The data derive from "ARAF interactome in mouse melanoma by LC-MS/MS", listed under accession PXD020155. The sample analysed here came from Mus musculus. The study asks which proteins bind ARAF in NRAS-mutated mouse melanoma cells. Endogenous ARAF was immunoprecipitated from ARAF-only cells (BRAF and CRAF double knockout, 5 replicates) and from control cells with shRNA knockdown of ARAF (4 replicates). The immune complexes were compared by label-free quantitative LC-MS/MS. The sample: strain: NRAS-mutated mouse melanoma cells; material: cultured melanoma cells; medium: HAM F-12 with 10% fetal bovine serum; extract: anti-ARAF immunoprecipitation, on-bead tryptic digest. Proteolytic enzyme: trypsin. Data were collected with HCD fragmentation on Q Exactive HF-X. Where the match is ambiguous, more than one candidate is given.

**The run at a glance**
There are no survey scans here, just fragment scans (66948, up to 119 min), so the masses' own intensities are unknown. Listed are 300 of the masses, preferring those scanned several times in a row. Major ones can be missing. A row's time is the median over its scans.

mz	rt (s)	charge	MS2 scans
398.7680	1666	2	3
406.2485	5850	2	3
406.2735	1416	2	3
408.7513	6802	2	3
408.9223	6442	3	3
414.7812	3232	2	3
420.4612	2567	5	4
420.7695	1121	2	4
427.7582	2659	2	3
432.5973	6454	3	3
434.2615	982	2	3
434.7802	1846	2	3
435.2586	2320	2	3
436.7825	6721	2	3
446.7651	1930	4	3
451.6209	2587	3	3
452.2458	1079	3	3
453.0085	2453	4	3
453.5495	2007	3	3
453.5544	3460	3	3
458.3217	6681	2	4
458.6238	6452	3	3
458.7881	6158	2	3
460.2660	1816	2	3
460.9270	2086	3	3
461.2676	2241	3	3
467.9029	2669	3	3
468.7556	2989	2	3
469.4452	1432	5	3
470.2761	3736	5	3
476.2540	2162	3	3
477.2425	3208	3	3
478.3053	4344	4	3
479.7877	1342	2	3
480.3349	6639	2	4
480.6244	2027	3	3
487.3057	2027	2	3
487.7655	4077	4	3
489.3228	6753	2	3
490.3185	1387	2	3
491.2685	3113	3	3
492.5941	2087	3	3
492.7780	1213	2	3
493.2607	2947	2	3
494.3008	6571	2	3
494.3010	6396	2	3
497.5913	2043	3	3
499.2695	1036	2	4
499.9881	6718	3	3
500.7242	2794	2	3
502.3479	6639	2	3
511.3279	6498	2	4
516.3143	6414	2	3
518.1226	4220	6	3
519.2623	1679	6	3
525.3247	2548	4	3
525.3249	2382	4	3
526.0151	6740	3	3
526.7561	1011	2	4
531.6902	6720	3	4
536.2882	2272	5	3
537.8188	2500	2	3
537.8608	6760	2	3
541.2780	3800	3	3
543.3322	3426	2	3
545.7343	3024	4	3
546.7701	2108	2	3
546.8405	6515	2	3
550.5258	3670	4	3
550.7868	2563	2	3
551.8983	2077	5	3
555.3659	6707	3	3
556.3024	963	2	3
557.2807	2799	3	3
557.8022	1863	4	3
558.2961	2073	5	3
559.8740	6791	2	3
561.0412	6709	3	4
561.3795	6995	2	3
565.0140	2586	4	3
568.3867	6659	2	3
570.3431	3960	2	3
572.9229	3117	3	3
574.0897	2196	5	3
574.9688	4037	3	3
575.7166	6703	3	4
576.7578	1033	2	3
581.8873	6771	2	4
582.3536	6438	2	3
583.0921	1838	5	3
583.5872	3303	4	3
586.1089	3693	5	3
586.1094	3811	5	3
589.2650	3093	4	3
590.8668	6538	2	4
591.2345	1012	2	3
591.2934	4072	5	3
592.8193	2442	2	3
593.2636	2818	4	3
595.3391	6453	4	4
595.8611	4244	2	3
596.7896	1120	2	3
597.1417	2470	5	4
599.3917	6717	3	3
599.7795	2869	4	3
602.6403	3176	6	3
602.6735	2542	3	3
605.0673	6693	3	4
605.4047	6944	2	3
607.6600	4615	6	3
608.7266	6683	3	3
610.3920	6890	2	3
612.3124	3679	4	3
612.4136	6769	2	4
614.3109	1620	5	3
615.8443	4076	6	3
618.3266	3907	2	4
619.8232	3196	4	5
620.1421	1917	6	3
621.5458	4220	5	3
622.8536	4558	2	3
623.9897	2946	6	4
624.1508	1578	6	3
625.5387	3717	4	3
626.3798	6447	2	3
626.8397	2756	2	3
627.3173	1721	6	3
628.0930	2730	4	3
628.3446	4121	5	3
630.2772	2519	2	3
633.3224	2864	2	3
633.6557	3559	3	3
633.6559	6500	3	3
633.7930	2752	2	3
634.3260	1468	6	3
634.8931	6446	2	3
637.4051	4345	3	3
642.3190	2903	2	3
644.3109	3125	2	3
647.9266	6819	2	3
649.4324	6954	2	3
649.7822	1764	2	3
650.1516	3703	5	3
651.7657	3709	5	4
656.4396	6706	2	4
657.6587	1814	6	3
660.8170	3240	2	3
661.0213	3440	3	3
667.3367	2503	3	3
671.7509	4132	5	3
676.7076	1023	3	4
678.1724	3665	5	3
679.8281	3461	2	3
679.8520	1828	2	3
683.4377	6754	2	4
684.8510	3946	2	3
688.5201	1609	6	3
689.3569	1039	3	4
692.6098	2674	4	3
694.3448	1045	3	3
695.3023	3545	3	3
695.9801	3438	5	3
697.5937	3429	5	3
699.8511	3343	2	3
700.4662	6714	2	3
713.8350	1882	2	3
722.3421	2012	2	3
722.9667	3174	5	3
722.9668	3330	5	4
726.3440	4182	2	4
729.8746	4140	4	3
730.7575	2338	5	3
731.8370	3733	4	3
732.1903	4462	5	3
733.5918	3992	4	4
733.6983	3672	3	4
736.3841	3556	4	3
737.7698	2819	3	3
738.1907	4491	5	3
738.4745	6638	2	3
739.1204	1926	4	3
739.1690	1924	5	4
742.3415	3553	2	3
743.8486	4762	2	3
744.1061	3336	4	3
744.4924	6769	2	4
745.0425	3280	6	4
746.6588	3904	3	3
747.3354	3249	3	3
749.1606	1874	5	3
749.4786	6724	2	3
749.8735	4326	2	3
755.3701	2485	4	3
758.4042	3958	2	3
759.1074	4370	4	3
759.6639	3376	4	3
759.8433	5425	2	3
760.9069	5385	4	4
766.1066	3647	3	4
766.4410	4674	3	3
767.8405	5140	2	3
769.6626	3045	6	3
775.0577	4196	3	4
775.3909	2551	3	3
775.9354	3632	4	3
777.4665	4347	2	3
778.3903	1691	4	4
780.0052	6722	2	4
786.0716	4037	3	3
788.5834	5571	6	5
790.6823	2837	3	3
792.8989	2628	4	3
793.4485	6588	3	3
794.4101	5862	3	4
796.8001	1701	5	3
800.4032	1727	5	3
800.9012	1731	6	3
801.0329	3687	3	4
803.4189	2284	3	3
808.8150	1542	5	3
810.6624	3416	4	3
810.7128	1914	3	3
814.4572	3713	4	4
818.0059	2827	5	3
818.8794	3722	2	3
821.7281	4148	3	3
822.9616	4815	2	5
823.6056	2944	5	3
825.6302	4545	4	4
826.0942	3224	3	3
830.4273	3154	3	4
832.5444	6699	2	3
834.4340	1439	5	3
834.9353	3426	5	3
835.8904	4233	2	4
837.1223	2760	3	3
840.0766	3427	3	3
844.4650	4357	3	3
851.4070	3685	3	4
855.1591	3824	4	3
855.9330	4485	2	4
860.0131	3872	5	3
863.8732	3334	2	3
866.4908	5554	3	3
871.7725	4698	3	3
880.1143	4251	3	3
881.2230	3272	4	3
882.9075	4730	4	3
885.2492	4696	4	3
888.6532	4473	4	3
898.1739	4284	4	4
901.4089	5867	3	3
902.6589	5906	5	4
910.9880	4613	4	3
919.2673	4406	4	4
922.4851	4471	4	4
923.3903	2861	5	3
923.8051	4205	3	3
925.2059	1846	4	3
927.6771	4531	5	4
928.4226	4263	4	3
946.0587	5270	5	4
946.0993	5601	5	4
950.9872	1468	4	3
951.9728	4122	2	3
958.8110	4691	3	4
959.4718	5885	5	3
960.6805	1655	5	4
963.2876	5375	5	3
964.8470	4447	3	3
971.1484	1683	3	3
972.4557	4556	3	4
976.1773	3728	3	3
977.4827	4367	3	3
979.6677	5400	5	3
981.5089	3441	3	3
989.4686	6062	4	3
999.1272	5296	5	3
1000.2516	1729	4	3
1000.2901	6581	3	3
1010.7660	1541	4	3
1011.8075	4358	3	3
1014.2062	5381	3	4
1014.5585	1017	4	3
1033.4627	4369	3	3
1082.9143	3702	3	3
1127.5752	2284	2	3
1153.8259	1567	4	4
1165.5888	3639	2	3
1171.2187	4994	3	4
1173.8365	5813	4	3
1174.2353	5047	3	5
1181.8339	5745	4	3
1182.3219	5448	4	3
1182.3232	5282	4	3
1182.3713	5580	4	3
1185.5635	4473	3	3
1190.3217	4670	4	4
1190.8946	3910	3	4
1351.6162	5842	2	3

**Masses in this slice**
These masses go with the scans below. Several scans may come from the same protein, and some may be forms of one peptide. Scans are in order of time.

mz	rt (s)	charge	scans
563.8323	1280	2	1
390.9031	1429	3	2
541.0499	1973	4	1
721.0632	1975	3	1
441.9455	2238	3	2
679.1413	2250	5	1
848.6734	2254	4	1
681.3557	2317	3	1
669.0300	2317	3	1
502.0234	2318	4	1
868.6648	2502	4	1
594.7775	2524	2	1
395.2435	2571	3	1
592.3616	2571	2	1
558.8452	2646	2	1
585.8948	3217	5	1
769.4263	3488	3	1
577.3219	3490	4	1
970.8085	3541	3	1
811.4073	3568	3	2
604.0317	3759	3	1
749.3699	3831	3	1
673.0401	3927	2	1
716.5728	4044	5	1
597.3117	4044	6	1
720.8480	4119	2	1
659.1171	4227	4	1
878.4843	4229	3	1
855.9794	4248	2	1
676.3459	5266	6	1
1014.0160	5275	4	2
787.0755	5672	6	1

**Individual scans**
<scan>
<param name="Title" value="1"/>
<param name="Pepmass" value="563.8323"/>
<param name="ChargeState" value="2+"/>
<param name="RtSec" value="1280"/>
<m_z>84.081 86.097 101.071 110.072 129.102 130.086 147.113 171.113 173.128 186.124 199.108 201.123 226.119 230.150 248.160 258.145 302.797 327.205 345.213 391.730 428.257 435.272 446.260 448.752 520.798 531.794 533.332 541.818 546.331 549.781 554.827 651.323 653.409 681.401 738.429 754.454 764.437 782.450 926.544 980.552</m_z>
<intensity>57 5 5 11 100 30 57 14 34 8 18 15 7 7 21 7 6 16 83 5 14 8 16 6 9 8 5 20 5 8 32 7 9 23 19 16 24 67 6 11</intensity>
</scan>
Fragment ions: 129.10: y(1)-H2O | 345.21: y(3) | 782.45: b(8) | 147.11: y(1) | 84.08: imm. K-NH3 | 173.13: a(2) | 554.83: precursor-H2O²⁺ | 130.09: y(1)-NH3 | 764.44: b(8)-H2O | 681.40: b(7) | 248.16: y(2) | 199.11: int TP | 327.21: y(3)-H2O | 754.45: a(8) | 446.26: y(4) | 201.12: b(2) | 171.11: int VA | 428.26: b(4) | 980.55: b(10) | 653.41: a(7) | 230.15: y(2)-H2O | 926.54: y(9) | 391.73: b(8)²⁺
Peptide matches: {"TVARGPVTPTK": "99%"}

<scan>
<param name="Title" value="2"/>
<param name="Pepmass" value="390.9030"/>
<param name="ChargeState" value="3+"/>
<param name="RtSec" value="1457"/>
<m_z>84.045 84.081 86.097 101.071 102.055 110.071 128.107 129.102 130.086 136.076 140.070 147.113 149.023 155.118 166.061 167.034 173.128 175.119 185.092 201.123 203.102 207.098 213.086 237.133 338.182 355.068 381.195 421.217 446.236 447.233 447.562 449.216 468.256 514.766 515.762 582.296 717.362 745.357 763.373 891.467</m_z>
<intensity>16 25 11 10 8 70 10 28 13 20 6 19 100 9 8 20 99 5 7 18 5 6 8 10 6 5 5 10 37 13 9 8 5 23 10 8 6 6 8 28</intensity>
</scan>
Fragment ions: none made
Peptide matches: unassigned

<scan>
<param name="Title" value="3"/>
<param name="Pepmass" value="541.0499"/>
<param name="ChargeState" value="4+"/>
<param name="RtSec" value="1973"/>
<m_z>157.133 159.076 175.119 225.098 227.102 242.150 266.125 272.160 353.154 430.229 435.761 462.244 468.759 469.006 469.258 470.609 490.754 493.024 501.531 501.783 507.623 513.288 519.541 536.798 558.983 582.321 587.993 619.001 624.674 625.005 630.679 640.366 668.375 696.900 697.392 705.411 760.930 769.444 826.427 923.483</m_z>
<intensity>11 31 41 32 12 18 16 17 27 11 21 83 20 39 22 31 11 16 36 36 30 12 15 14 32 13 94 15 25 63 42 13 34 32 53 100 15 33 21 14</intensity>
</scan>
Fragment ions: 705.41: y(13)²⁺ | 587.99: y(16)³⁺ | 462.24: int HQPV | 630.68: y(17)³⁺ | 175.12: y(1) | 501.53: y(18)⁴⁺ | 501.78: y(18)⁴⁺ M+1 | 668.38: y(18)³⁺ | 769.44: y(14)²⁺ | 225.10: int SH | 696.90: y(13)-NH3²⁺ | 558.98: y(15)³⁺ | 470.61: y(13)³⁺ | 159.08: b(2) | 353.15: int QSH | 242.15: int LQ | 272.16: b(3) | 266.13: int HQ | 760.93: y(14)-NH3²⁺ | 536.80: precursor-NH3⁴⁺
Peptide matches: {"SALQSHQPVARPVAMGLSRR": "90%"}
Likely co-fragmented peptide: TGPEGPLGPEK, 2+, precursor 541.28. Ions: 430.23: y(4) | 640.37: y(6) | 697.39: y(7) | 826.43: y(8) | 923.48: y(9)

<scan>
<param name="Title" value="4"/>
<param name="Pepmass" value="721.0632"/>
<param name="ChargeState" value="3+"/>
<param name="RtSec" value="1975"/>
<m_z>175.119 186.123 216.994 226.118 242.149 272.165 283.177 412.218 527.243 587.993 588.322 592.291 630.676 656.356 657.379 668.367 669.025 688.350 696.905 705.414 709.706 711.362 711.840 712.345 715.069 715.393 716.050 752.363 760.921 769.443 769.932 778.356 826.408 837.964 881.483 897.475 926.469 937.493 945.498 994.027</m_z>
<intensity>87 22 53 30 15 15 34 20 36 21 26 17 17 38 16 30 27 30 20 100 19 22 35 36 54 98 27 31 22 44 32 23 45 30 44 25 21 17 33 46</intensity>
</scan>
Same neutral mass as scan 3, at another charge and at about the same time. Shared peaks include scan 3's b(3), y(1), y(13)²⁺, y(14)²⁺ and y(17)³⁺.
Fragment ions: 705.41: y(13)²⁺ | 715.39: precursor-NH3³⁺ | 175.12: y(1) | 715.07: precursor-H2O³⁺ | 994.03: b(19)²⁺ | 881.48: y(16)²⁺ | 769.44: y(14)²⁺ | 945.50: y(17)²⁺ | 752.36: b(7) | 837.96: y(15)²⁺ | 226.12: int QP | 588.32: b(11)²⁺ | 760.92: y(14)-NH3²⁺ | 696.91: y(13)-NH3²⁺ | 630.68: y(17)³⁺ | 242.15: int LQ | 272.17: b(3)
Peptide matches: {"SALQSHQPVARPVAMGLSRR": "90%"}

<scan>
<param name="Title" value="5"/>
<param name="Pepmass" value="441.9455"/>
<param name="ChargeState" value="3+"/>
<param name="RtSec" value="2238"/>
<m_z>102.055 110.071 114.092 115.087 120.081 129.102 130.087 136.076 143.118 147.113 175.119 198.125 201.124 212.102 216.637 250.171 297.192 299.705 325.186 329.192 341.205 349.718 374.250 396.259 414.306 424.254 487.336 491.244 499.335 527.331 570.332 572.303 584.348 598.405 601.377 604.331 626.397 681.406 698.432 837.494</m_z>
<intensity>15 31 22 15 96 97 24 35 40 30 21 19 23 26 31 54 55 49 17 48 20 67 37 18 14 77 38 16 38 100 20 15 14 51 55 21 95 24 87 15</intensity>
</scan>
Fragment ions: 527.33: b(5) | 129.10: y(1)-H2O | 626.40: b(6) | 698.43: y(6) | 424.25: int IVPN | 349.72: y(6)²⁺ | 601.38: y(5) | 598.41: a(6) | 487.34: y(4) | 499.34: a(5) | 374.25: y(3) | 147.11: y(1) | 212.10: int PN | 681.41: y(6)-NH3 | 130.09: y(1)-NH3 | 201.12: b(2) | 341.21: y(6)-NH3²⁺ | 325.19: int PNL | 837.49: b(8) | 584.35: y(5)-NH3
Peptide matches: {"SLRGIVPNLARK": "99%"}

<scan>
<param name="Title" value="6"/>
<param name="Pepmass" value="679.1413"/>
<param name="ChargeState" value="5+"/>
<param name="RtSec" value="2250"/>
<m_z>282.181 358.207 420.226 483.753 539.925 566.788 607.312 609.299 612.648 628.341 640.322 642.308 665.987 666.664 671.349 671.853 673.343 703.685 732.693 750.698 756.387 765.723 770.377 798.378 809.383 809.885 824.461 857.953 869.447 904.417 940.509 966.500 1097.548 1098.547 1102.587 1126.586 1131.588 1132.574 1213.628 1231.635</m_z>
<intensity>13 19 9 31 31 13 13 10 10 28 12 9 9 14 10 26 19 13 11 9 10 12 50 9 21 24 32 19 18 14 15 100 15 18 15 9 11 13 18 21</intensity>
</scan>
Fragment ions: 966.50: y(9) | 770.38: y(7) | 483.75: y(9)²⁺ | 809.38: b(24)³⁺ | 358.21: y(3) | 869.45: y(8) | 1098.55: y(10) M+1 | 1097.55: y(10) | 282.18: b(3)-H2O | 765.72: b(23)³⁺ | 612.65: b(19)³⁺ | 609.30: int PVSTSH | 671.35: b(14)²⁺
Peptide matches: {"VSLASPNRGPPGAHGTAHQVTMQMPVSTSHPNK": "60%", "none of these": "40%"}

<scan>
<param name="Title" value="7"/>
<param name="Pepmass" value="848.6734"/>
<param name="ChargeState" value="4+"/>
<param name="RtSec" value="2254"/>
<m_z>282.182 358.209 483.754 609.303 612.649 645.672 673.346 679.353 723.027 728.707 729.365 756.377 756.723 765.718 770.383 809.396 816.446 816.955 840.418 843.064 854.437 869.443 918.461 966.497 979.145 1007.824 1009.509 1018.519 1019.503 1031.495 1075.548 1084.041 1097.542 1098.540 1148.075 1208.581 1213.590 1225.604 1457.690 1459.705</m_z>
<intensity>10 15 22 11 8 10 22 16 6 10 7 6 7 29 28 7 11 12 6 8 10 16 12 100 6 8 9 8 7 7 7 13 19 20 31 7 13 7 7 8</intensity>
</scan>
Fragment ions: 966.50: y(9) | 1148.08: b(23)²⁺ | 765.72: b(23)³⁺ | 770.38: y(7) | 483.75: y(9)²⁺ | 1098.54: y(10) M+1 | 1097.54: y(10) | 679.35: b(21)³⁺ | 869.44: y(8) | 358.21: y(3) | 1084.04: b(22)²⁺ | 1213.59: b(24)²⁺ | 918.46: b(19)²⁺ | 609.30: int PVSTSH | 645.67: b(20)³⁺ | 854.44: b(18)²⁺ | 282.18: b(3)-H2O | 1009.51: b(21)-H2O²⁺ | 1007.82: y(29)³⁺ | 1018.52: b(21)²⁺ | 612.65: b(19)³⁺ | 1225.60: y(11) | 809.40: b(24)³⁺ | 1208.58: y(11)-NH3 | 1075.55: b(22)-NH3²⁺ | 1457.69: y(13) | 1031.50: y(30)³⁺ | 723.03: b(22)³⁺
Peptide matches: {"VSLASPNRGPPGAHGTAHQVTMQMPVSTSHPNK": "90%"}

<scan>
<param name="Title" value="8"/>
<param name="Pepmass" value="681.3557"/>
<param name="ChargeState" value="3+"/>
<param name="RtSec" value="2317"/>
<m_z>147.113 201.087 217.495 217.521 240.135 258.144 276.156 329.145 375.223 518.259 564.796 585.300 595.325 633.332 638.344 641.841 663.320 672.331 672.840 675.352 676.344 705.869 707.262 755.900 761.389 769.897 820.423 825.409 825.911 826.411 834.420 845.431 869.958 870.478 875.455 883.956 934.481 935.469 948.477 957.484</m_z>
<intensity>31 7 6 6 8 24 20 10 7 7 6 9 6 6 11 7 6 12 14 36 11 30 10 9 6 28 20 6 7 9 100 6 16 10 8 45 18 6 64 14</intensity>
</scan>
Fragment ions: 834.42: b(13)²⁺ | 948.48: b(15)²⁺ | 883.96: b(14)²⁺ | 675.35: precursor-H2O³⁺ | 147.11: y(1) | 705.87: b(11)²⁺ | 769.90: b(12)²⁺ | 258.14: y(2)-H2O | 276.16: y(2) | 638.34: y(15)³⁺ | 826.41: b(13)-NH3²⁺ M+1 | 585.30: b(9)²⁺ | 375.22: y(3) | 641.84: b(10)²⁺ | 825.91: b(13)-NH3²⁺ | 595.33: y(14)³⁺ | 825.41: b(13)-H2O²⁺ | 633.33: b(10)-NH3²⁺ | 761.39: b(12)-NH3²⁺
Peptide matches: {"EELERQRVELQQEVEK": "90%"}

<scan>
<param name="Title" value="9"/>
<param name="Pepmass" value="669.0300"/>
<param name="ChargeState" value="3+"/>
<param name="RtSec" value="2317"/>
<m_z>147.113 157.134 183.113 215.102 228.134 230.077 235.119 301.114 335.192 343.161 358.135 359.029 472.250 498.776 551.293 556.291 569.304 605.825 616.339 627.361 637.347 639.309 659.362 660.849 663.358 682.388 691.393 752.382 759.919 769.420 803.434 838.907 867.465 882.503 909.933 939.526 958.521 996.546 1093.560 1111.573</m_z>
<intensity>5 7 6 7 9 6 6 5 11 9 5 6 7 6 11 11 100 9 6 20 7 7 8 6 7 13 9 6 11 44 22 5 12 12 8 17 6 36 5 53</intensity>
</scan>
Compared with scan 4, this peptide measures about 156.10 Da lighter. Moved by the same mass, divided by the ion's charge: that scan's y(13)²⁺ to 627.36 (y(12)²⁺ here), y(14)²⁺ to 691.39 (y(13)²⁺ here), y(15)²⁺ to 759.92 (y(14)²⁺ here), y(16)²⁺ to 803.43 (y(15)²⁺ here), y(17)²⁺ to 867.47 (y(16)²⁺ here).
Fragment ions: 803.43: y(15)²⁺ | 627.36: y(12)²⁺ | 682.39: y(13)-H2O²⁺ | 867.47: y(16)²⁺ | 759.92: y(14)²⁺ | 691.39: y(13)²⁺ | 663.36: precursor-NH3³⁺ | 616.34: y(17)³⁺
Peptide matches: {"SALQSHQPVARPVAMGLSR": "90%"}
Likely co-fragmented peptide: GAVDGGLSIPHSTK, 2+, precursor 669.85. Ions: 147.11: y(1) | 228.13: b(3) | 335.19: y(3) | 343.16: b(4) | 472.25: y(4) | 569.30: y(5) | 769.42: y(7) | 882.50: y(8) | 939.53: y(9) | 996.55: y(10) | 1111.57: y(11)

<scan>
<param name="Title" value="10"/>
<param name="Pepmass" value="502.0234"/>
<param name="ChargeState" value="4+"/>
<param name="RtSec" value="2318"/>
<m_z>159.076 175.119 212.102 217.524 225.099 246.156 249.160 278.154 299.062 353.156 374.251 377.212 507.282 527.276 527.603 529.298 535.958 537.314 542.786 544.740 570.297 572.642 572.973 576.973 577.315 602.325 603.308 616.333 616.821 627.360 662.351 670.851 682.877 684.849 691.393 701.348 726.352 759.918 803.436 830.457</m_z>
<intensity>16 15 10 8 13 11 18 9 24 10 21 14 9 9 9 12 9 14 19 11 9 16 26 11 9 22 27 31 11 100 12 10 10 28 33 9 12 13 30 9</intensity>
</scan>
Same neutral mass as scan 9, at another charge and at about the same time. Shared peaks include scan 9's y(12)²⁺, y(13)²⁺, y(14)²⁺, y(15)²⁺ and y(17)³⁺.
Fragment ions: 627.36: y(12)²⁺ | 691.39: y(13)²⁺ | 616.33: y(17)³⁺ | 803.44: y(15)²⁺ | 159.08: b(2) | 175.12: y(1) | 225.10: int SH | 759.92: y(14)²⁺ | 529.30: y(10)²⁺ | 353.16: int QSH | 682.88: y(13)-NH3²⁺ | 830.46: y(8) | 535.96: y(15)³⁺
Peptide matches: {"SALQSHQPVARPVAMGLSR": "90%"}

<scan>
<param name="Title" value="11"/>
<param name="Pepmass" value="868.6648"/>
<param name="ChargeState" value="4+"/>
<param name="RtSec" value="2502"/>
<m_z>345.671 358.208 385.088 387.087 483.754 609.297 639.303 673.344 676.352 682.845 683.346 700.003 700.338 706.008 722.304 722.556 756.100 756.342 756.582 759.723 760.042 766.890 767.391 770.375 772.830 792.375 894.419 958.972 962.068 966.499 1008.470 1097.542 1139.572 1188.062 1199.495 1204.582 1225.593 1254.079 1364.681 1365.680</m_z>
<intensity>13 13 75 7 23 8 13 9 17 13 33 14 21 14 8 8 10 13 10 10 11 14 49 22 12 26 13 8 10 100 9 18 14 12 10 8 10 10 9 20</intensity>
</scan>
Against scan 7, the neutral mass is about 79.97 Da heavier. Recurring here: that scan's y(3), y(7), y(9), y(9)²⁺, y(10) and y(11). Shifted by that mass, divided by the ion's charge: scan 7's b(18)²⁺ to 894.42, b(19)³⁺ to 639.30, b(21)³⁺ to 706.01, b(23)²⁺ to 1188.06, b(23)³⁺ to 792.38.
Fragment ions: 966.50: y(9) | 683.35: y(6) | 792.38: b(23)³⁺ | 483.75: y(9)²⁺ | 770.38: y(7) | 1097.54: y(10) | 706.01: b(21)³⁺ | 639.30: b(19)³⁺ | 358.21: y(3) | 894.42: b(18)²⁺ | 1188.06: b(23)²⁺ | 1225.59: y(11) | 609.30: int PVSTSH | 1204.58: b(24)-H3PO4²⁺
Peptide matches: {"VSLAS(+79.97)PNRGPPGAHGTAHQVTMQMPVSTSHPNK": "65%", "VS(+79.97)LASPNRGPPGAHGTAHQVTMQMPVSTSHPNK": "15%", "none of these": "20%"}
These differ only in where the modification sits.

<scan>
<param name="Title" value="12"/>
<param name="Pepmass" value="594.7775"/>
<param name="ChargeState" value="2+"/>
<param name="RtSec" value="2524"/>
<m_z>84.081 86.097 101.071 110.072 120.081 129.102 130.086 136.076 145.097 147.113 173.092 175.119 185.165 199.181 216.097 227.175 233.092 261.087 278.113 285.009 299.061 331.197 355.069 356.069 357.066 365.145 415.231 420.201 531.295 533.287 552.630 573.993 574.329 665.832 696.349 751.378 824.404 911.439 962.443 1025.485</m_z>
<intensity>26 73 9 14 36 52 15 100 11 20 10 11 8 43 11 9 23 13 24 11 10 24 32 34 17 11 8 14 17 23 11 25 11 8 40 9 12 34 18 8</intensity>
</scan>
Fragment ions: 136.08: imm. Y | 86.10: imm. L/I | 696.35: y(5) | 911.44: y(7) | 278.11: b(2) | 533.29: y(4) | 420.20: y(3) | 261.09: b(2)-NH3 | 824.40: y(6) | 175.12: y(1) | 365.15: b(3) | 216.10: int SQ | 101.07: imm. Q | 1025.49: y(8)
Peptide matches: {"YNSQYLNMR": "99%"}

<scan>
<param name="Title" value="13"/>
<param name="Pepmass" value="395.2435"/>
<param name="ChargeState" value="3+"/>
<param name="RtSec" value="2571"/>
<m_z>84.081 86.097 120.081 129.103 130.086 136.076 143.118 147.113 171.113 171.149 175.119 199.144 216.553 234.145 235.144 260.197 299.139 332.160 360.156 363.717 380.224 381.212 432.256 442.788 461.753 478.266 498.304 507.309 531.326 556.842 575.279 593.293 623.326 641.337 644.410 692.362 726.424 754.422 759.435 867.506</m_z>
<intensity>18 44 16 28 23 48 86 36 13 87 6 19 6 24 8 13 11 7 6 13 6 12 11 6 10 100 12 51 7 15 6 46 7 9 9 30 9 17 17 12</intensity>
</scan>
Fragment ions: 143.12: a(2) | 507.31: y(8)²⁺ | 86.10: imm. L/I | 147.11: y(1) | 129.10: y(1)-H2O | 130.09: y(1)-NH3 | 84.08: imm. K-NH3 | 556.84: y(9)²⁺ | 260.20: y(2) | 171.11: b(2) | 498.30: y(8)-H2O²⁺ | 442.79: y(7)²⁺
Peptide matches: {"AVEQIRNILK": "99%"}
Likely co-fragmented peptide: VVDPFSK, 2+, precursor 396.22. Ions: 199.14: b(2) | 234.15: y(2) | 381.21: y(3) | 478.27: y(4) | 593.29: y(5) | 692.36: y(6)

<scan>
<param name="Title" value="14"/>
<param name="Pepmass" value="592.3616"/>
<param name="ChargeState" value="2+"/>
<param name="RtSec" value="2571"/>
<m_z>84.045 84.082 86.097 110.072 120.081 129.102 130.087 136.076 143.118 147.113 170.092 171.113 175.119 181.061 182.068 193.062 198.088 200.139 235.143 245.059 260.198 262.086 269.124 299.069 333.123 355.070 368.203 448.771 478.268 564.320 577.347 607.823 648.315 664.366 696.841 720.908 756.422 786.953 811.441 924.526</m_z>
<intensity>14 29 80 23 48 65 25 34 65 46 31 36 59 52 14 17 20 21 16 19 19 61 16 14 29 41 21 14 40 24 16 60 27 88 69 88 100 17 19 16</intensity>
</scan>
The same neutral mass as scan 13, in a different charge state and at about the same time. Shared peaks include scan 13's b(2), y(1) and y(2).
Fragment ions: 86.10: imm. L/I | 143.12: a(2) | 129.10: y(1)-H2O | 147.11: y(1) | 171.11: b(2) | 84.08: imm. K-NH3 | 130.09: y(1)-NH3 | 811.44: b(7) | 260.20: y(2) | 924.53: b(8) | 84.05: imm. E-H2O
Peptide matches: {"AVEQIRNILK": "90%"}

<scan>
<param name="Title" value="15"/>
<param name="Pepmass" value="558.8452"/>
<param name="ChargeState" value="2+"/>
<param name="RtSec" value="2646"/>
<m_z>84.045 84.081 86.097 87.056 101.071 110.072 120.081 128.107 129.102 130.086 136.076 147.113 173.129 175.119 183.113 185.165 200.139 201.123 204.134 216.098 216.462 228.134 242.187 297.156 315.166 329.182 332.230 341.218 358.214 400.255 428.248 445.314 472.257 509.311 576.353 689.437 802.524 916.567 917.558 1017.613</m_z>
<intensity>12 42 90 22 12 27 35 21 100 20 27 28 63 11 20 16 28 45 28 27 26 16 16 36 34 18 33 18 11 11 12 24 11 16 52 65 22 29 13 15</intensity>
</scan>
Fragment ions: 129.10: y(1)-H2O | 86.10: imm. L/I | 689.44: y(6) | 173.13: a(2) | 576.35: y(5) | 201.12: b(2) | 84.08: imm. K-NH3 | 297.16: b(3)-H2O | 315.17: b(3) | 332.23: y(3) | 916.57: y(8) | 200.14: int NL-CO | 147.11: y(1) | 204.13: y(2) | 216.10: int TN | 445.31: y(4) | 802.52: y(7) | 87.06: imm. N | 183.11: b(2)-H2O | 130.09: y(1)-NH3 | 341.22: int NLL | 329.18: int TNL | 228.13: int NL | 509.31: y(9)²⁺ | 242.19: int LK | 1017.61: y(9) | 428.25: b(4) | 472.26: int NLLM | 400.26: a(4) | 358.21: int LLM
Peptide matches: {"VTNLLMLKGK": "99%"}

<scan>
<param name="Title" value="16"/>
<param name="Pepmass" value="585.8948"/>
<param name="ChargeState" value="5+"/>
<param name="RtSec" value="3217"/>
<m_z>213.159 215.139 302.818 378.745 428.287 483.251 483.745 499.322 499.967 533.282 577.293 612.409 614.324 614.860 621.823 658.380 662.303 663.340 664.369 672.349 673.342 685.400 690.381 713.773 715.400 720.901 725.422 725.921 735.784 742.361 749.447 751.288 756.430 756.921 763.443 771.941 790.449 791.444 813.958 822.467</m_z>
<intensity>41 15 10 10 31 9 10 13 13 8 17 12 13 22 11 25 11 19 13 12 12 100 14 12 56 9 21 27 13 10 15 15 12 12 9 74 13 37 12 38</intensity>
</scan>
Fragment ions: 663.34: b(12)-H2O²⁺ | 577.29: b(10)-H2O²⁺ | 672.35: b(12)²⁺ | 621.82: b(11)²⁺ | 742.36: y(13)²⁺
Peptide matches: {"RSRGFGFVTYATVEEVDAAM(+15.99)NARPHK": "60%", "none of these": "40%"}

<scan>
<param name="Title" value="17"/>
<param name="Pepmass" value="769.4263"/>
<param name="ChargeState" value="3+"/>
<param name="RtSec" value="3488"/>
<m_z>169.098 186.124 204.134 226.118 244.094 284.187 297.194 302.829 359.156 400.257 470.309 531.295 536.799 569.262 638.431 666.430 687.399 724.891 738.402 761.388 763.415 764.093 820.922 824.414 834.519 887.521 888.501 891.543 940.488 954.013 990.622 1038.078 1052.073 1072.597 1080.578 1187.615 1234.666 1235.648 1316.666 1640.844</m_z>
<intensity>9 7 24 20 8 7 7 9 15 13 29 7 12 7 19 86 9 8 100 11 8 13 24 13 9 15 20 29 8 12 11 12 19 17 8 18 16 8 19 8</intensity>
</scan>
Fragment ions: 666.43: b(6) | 891.54: b(9) | 470.31: b(4) | 204.13: y(2) | 820.92: y(16)²⁺ | 888.50: b(17)²⁺ | 226.12: int PAG | 638.43: a(6) | 1316.67: y(12) | 1052.07: b(20)²⁺ | 1187.62: y(11) | 1072.60: y(10) | 1234.67: b(12) | 887.52: y(8) | 400.26: y(4) | 536.80: y(10)²⁺ | 954.01: b(18)²⁺ | 990.62: b(10) | 687.40: y(6) | 169.10: int PA | 834.52: b(8) | 1080.58: b(21)²⁺ | 763.42: precursor-H2O³⁺ | 1640.84: y(16) | 284.19: b(5)²⁺ | 531.30: y(5) | 186.12: y(2)-H2O
Peptide matches: {"RVTIPVPAGVEDGQTVRMPVGK": "99%"}

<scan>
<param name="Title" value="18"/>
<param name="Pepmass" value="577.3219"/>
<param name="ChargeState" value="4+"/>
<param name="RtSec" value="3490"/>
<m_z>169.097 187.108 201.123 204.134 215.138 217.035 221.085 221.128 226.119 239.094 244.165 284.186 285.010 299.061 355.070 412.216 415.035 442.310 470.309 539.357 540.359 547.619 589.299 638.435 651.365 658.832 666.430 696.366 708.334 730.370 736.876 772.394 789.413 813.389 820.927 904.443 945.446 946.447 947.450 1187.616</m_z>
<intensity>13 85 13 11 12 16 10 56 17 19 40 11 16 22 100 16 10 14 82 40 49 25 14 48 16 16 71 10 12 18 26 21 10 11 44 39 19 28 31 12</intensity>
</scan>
Same neutral mass as scan 17, in a different charge state and at about the same time. The peaks in common include scan 17's b(4), b(5)²⁺, b(6), y(2), y(11) and y(16)²⁺.
Fragment ions: 187.11: y(2)-NH3 | 470.31: b(4) | 666.43: b(6) | 638.44: a(6) | 820.93: y(16)²⁺ | 736.88: y(14)²⁺ | 547.62: y(16)³⁺ | 772.39: y(15)²⁺ | 226.12: int PAG | 658.83: y(12)²⁺ | 442.31: a(4) | 1187.62: y(11) | 284.19: b(5)²⁺ | 204.13: y(2)
Peptide matches: {"RVTIPVPAGVEDGQTVRMPVGK": "90%"}

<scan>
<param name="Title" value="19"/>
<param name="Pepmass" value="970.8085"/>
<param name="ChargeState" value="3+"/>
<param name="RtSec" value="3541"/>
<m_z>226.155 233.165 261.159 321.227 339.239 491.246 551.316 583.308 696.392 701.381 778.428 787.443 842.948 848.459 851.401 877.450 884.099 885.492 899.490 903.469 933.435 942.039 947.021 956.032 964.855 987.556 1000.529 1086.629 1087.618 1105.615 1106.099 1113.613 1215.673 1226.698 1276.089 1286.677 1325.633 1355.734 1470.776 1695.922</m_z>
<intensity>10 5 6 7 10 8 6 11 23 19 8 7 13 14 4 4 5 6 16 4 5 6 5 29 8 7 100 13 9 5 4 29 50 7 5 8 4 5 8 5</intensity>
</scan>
Fragment ions: 261.16: b(2) | 233.17: a(2) | 1276.09: y(21)²⁺ | 1325.63: y(22)²⁺
Peptide matches: {"IFVGGIKEDTEEHHLRDYFEQYGK": "60%", "none of these": "40%"}
Likely co-fragmented peptide: KPLPDHVSIVEPKDEILPTTPISEQK, 3+, precursor 970.87. Ions: 226.16: b(2) | 339.24: b(3) | 491.25: y(4) | 551.32: b(5) | 701.38: y(6) | 787.44: b(7) | 987.56: b(9) | 1000.53: y(9) | 1086.63: b(10) | 1113.61: y(10) | 1215.67: b(11) | 1226.70: y(11) | 1355.73: y(12) | 1470.78: y(13) | 1695.92: y(15)

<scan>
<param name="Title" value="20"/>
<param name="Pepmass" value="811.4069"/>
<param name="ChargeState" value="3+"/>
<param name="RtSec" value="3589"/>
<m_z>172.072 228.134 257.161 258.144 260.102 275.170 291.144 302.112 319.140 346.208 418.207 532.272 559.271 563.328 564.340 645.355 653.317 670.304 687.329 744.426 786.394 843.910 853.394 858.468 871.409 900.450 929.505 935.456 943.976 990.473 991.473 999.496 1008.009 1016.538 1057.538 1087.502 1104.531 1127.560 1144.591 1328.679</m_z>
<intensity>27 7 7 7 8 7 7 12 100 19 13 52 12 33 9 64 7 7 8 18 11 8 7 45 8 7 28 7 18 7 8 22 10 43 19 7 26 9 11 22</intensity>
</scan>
Fragment ions: 319.14: b(3) | 645.36: y(6) | 532.27: y(5) | 858.47: y(8) | 1016.54: y(10) | 929.51: y(9) | 172.07: b(2) | 1104.53: b(10) | 1328.68: y(13) | 1057.54: y(20)²⁺ | 346.21: y(3) | 943.98: y(18)²⁺ | 744.43: y(7) | 418.21: b(4) | 302.11: b(3)-NH3 | 1144.59: y(11) | 1008.01: y(19)²⁺ | 1127.56: y(11)-NH3 | 843.91: y(16)²⁺ | 935.46: y(18)-NH3²⁺ | 258.14: y(2)-NH3 | 228.13: int VQ | 1087.50: b(10)-NH3 | 257.16: y(2)-H2O | 275.17: y(2) | 291.14: a(3)
Peptide matches: {"NGFVQSLKDDPSQSANVLGEAQK": "75%", "none of these": "25%"}

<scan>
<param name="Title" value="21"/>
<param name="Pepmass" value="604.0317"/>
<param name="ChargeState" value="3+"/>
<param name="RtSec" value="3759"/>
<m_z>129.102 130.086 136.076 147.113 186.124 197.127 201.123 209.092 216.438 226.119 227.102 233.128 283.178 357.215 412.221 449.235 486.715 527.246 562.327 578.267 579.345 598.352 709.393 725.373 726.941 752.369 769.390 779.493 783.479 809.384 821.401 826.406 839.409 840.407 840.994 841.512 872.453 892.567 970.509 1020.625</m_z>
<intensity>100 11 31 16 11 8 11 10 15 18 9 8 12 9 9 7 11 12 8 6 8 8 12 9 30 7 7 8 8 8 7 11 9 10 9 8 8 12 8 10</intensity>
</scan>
Fragment ions: 129.10: y(1)-H2O | 136.08: imm. Y | 726.94: y(12)²⁺ | 226.12: b(2)-H2O | 147.11: y(1) | 892.57: y(7) | 130.09: y(1)-NH3 | 1020.63: y(8) | 357.22: b(3) | 840.99: y(14)²⁺ | 227.10: b(2)-NH3 | 783.48: y(13)²⁺ | 579.35: y(9)²⁺
Peptide matches: {"KDIPVVHQLLSRYLK via the M+1 peak": "99%"}

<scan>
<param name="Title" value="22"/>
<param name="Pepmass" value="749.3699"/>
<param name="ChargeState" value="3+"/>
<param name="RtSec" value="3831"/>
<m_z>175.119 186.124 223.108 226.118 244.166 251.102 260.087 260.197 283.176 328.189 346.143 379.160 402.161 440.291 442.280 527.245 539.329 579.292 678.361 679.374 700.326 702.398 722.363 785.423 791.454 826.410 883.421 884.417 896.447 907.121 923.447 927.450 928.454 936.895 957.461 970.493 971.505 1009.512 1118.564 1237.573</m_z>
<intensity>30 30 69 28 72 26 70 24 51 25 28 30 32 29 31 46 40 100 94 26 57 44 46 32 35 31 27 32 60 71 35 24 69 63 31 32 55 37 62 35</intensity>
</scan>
Fragment ions: 579.29: y(5) | 678.36: y(6) | 896.45: b(9) | 700.33: b(7) | 1237.57: y(11) | 175.12: y(1)
Peptide matches: {"KEAGENAPVLSDDELVSMSVR": "90%"}

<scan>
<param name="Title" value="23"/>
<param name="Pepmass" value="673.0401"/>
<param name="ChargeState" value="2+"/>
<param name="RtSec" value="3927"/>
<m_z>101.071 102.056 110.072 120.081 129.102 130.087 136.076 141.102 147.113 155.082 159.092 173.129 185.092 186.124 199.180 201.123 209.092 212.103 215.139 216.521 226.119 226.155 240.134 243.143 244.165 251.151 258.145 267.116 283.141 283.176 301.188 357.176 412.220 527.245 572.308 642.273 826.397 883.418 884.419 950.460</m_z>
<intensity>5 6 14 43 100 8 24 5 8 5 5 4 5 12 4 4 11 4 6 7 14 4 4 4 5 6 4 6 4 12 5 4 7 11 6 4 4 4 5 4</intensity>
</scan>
Fragment ions: none made
Peptide matches: unknown

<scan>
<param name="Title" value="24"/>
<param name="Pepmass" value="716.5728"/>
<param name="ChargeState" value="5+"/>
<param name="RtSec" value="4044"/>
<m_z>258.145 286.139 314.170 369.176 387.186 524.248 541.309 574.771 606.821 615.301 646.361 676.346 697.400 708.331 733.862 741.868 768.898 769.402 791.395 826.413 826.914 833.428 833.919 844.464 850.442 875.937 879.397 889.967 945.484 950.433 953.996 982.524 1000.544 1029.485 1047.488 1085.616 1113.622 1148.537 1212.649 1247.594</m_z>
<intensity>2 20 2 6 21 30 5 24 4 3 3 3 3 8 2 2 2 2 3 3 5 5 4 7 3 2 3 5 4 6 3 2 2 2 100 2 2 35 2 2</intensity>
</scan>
Fragment ions: 541.31: y(5) | 826.91: b(14)²⁺ | 606.82: y(11)²⁺ | 676.35: b(11)²⁺ | 850.44: y(15)²⁺ | 791.40: b(13)²⁺ | 1212.65: y(11) | 741.87: b(12)²⁺
Peptide matches: {"LEEERHTLITEMVALNPDFKPPADYKPPATR": "60%", "none of these": "40%"}

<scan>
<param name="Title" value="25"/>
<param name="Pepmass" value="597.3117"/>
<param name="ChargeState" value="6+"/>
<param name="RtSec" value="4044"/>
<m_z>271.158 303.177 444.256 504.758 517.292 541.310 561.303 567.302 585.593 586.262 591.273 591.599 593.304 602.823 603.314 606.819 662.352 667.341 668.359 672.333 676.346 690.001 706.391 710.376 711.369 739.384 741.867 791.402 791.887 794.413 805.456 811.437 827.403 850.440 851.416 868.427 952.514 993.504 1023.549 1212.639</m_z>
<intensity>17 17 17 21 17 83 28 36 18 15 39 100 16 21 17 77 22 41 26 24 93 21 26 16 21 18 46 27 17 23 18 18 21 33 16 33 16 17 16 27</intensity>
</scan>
Fragment ions: 676.35: b(11)²⁺ | 541.31: y(5) | 606.82: y(11)²⁺ | 741.87: b(12)²⁺ | 667.34: b(11)-H2O²⁺ | 567.30: y(15)³⁺ | 850.44: y(15)²⁺ | 561.30: b(9)²⁺ | 791.40: b(13)²⁺ | 1212.64: y(11) | 672.33: int PPADYK | 662.35: y(12)-NH3²⁺ | 602.82: b(10)-H2O²⁺ | 504.76: b(8)²⁺ | 271.16: y(5)²⁺ | 444.26: y(4) | 603.31: b(10)-NH3²⁺
Peptide matches: {"LEEERHTLITEMVALNPDFKPPADYKPPATR": "90%"}

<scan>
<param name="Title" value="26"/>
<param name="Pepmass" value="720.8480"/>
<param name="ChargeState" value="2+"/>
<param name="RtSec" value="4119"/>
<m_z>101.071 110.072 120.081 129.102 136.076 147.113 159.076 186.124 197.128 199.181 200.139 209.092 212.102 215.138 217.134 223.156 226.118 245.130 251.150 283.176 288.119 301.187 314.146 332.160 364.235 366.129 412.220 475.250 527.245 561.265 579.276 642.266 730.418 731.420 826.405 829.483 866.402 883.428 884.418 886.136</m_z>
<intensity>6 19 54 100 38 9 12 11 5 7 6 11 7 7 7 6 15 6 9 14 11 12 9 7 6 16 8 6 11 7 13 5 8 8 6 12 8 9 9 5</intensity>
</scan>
Fragment ions: 120.08: imm. F | 579.28: y(6) | 159.08: b(2) | 288.12: b(3) | 561.27: y(6)-H2O
Peptide matches: {"SAELSSTSVPFSAAS": "60%", "none of these": "40%"}

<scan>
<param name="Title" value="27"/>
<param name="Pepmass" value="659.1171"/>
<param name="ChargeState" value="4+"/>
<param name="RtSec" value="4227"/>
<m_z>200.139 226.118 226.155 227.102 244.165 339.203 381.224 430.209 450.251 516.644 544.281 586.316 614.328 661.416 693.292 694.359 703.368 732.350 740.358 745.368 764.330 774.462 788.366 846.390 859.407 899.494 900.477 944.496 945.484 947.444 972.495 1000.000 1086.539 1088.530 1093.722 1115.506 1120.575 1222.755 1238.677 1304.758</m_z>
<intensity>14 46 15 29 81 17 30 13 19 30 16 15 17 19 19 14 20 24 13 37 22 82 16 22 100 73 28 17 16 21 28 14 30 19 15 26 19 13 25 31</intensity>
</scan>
Fragment ions: 859.41: b(8) | 774.46: y(14)²⁺ | 244.17: y(2) | 745.37: b(7) | 516.64: y(14)³⁺ | 1086.54: b(10) | 227.10: int PE | 972.50: b(9) | 661.42: y(12)²⁺ | 614.33: b(6) | 944.50: a(9) | 226.16: y(2)-H2O | 694.36: b(19)³⁺ | 1222.76: y(11) | 430.21: b(8)²⁺
Peptide matches: {"AIRESGMNLNPEVEGTLIRVPIPK": "90%"}
Likely co-fragmented peptide: AVPQLQGYLRSQFSLTNGMYPHK, 4+, precursor 659.59. Ions: 381.22: y(3) | 732.35: y(6) | 846.39: y(7) | 947.44: y(8)

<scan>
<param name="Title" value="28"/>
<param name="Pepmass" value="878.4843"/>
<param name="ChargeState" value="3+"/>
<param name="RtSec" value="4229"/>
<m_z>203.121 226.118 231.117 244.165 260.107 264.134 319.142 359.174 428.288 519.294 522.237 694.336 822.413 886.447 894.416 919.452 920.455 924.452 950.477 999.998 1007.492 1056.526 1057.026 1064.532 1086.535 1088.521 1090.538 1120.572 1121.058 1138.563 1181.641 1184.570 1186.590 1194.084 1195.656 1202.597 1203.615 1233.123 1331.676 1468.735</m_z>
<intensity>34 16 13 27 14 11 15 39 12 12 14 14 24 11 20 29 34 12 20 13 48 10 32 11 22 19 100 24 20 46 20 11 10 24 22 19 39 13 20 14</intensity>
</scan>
Fragment ions: 244.17: y(2) | 1195.66: b(22)²⁺ | 1086.54: b(10)
Peptide matches: {"AIRESGMNLNPEVEGTLIRVPIPK": "60%", "none of these": "40%"}

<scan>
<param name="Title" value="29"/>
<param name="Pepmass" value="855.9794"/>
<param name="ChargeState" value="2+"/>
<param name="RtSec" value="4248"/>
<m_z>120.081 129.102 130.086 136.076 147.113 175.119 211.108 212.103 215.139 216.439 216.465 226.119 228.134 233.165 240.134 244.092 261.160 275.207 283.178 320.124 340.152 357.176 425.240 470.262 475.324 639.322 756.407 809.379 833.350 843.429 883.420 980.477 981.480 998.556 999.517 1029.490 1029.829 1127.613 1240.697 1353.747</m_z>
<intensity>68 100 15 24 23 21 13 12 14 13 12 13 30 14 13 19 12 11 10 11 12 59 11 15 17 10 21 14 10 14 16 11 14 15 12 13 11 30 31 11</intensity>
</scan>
Fragment ions: 129.10: y(1)-H2O | 120.08: imm. F | 357.18: b(3) | 1240.70: y(10) | 228.13: b(2) | 1127.61: y(9) | 136.08: imm. Y | 147.11: y(1) | 244.09: int NE | 475.32: y(4) | 470.26: b(4) | 998.56: y(8) | 130.09: y(1)-NH3 | 211.11: b(2)-NH3 | 340.15: b(3)-NH3 | 275.21: y(2)
Peptide matches: {"LNELLENFYVTVKK via the M+1 peak": "99%"}

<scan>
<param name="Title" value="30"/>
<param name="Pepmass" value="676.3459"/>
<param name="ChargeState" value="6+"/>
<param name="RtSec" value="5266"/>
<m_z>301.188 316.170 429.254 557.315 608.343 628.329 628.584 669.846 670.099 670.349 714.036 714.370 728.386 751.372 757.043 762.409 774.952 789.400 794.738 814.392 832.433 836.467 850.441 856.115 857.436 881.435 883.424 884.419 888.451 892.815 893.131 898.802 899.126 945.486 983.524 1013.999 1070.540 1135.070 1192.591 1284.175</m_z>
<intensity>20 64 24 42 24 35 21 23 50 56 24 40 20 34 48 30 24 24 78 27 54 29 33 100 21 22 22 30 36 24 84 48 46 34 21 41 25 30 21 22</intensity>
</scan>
Fragment ions: 856.12: y(22)³⁺ | 794.74: y(20)³⁺ | 316.17: b(3) | 670.35: b(6)-H2O | 832.43: y(21)³⁺ | 757.04: y(19)³⁺ | 898.80: y(23)³⁺ | 557.32: b(5) | 1014.00: y(17)²⁺ | 714.37: y(18)³⁺ M+1 | 888.45: y(15)²⁺ | 945.49: y(16)²⁺ | 762.41: y(13)²⁺ | 1135.07: y(19)²⁺ | 814.39: b(8)-H2O | 1070.54: y(18)²⁺ | 429.25: b(4) | 714.04: y(18)³⁺
Peptide matches: {"MALIQMGSVEEAVQALIELHNHDLGENHHLRVSFSK": "90%"}

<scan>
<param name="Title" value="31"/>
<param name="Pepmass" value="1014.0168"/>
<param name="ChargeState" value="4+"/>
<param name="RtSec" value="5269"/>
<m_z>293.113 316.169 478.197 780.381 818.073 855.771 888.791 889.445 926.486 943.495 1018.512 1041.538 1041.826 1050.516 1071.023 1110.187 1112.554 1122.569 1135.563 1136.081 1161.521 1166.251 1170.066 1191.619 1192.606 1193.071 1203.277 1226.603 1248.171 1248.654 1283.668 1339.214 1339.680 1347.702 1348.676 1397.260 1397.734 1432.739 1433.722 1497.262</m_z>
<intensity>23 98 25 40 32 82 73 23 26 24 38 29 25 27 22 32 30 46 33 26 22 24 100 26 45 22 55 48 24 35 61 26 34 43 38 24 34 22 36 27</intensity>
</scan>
Fragment ions: 316.17: b(3) | 1283.67: y(22)²⁺ | 1122.57: y(30)³⁺ | 1347.70: y(23)²⁺ | 1041.54: y(27)³⁺ | 1497.26: y(26)²⁺ | 1191.62: y(20)²⁺ | 1166.25: y(31)³⁺ | 1248.17: y(21)²⁺ | 1432.74: y(25)²⁺
Peptide matches: {"MALIQMGSVEEAVQALIELHNHDLGENHHLRVSFSK": "90%"}

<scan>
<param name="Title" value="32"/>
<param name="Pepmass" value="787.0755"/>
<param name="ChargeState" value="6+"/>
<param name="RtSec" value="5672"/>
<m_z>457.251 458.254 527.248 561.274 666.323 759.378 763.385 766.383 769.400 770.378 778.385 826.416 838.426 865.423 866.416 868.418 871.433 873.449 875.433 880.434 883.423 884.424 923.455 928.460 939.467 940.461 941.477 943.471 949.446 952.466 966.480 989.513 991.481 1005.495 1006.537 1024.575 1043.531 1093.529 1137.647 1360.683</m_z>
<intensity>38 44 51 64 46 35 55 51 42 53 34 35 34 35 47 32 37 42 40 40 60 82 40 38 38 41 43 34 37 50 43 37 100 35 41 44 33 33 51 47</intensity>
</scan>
Fragment ions: none made
Peptide matches: none found

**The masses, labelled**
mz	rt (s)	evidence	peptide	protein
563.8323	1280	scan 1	TVARGPVTPTK	Mafk
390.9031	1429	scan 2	not assigned	-
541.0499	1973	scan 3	SALQSHQPVARPVAMGLSRR	Phrf1
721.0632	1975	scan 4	SALQSHQPVARPVAMGLSRR	Phrf1
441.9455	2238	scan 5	SLRGIVPNLARK	Uncharacterized protein KIAA1958 homolog (Q8C4P0)
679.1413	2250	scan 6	VSLASPNRGPPGAHGTAHQVTMQMPVSTSHPNK (uncertain)	Uncharacterized protein KIAA1958 homolog (Q8C4P0), if the peptide is right
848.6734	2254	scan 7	VSLASPNRGPPGAHGTAHQVTMQMPVSTSHPNK	Uncharacterized protein KIAA1958 homolog (Q8C4P0)
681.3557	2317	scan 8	EELERQRVELQQEVEK	Mafk
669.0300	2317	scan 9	SALQSHQPVARPVAMGLSR	Phrf1
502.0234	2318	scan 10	SALQSHQPVARPVAMGLSR	Phrf1
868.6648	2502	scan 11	VSLAS(+79.97)PNRGPPGAHGTAHQVTMQMPVSTSHPNK (uncertain)	Uncharacterized protein KIAA1958 homolog (Q8C4P0), if the peptide is right
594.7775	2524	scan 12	YNSQYLNMR	Uncharacterized protein KIAA1958 homolog (Q8C4P0)
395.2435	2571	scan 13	AVEQIRNILK	Sf1
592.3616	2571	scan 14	AVEQIRNILK	Sf1
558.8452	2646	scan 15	VTNLLMLKGK	Ptbp1 (or a close relative)
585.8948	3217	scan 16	RSRGFGFVTYATVEEVDAAM(+15.99)NARPHK (uncertain)	Hnrnpa1, if the peptide is right
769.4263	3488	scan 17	RVTIPVPAGVEDGQTVRMPVGK	Dnaja3
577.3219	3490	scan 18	RVTIPVPAGVEDGQTVRMPVGK	Dnaja3
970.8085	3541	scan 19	IFVGGIKEDTEEHHLRDYFEQYGK (uncertain)	Hnrnpa1, if the peptide is right
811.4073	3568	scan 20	NGFVQSLKDDPSQSANVLGEAQK (uncertain)	-
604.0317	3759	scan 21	KDIPVVHQLLSRYLK via the M+1 peak	Nmt1
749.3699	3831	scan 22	KEAGENAPVLSDDELVSMSVR	Mafk
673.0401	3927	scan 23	not assigned	-
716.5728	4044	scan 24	LEEERHTLITEMVALNPDFKPPADYKPPATR (uncertain)	Sf1, if the peptide is right
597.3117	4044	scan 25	LEEERHTLITEMVALNPDFKPPADYKPPATR	Sf1
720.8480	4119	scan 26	SAELSSTSVPFSAAS (uncertain)	Mafk, if the peptide is right
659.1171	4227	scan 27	AIRESGMNLNPEVEGTLIRVPIPK	Mrrf
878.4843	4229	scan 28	AIRESGMNLNPEVEGTLIRVPIPK (uncertain)	Mrrf, if the peptide is right
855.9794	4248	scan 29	LNELLENFYVTVKK via the M+1 peak	Uncharacterized protein KIAA1958 homolog (Q8C4P0)
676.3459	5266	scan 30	MALIQMGSVEEAVQALIELHNHDLGENHHLRVSFSK	Ptbp1
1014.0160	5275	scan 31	MALIQMGSVEEAVQALIELHNHDLGENHHLRVSFSK	Ptbp1
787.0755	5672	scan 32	not assigned	-

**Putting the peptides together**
- Scans 1, 8 and 22: 3 peptides of Transcription factor MafK (Mafk, Q61827). These scans cover residues 15-35, 77-92 and 120-130 of its 156 residues. Scan 26 may belong here too.
- Scans 3, 4, 9 and 10: 2 peptides of PHD and RING finger domain-containing protein 1 (Phrf1, A6H619). These scans cover residues 469-488 of its 1682 residues.
- Scans 5, 7, 12 and 29: 4 peptides of Uncharacterized protein KIAA1958 homolog (Q8C4P0). These scans cover residues 287-319, 454-467, 562-570 and 677-688 of its 716 residues. Scans 6 and 11 may belong here too.
- Scans 13, 14 and 25: 2 peptides of Splicing factor 1 (Sf1, Q64213). These scans cover residues 105-135 and 218-227 of its 653 residues. Scan 24 may belong here too.
- Scans 15, 30 and 31: 2 peptides of Polypyrimidine tract-binding protein 1 (Ptbp1, P17225). These scans cover residues 84-93 and 517-552 of its 555 residues. 1 of the peptides could also come from a close relative.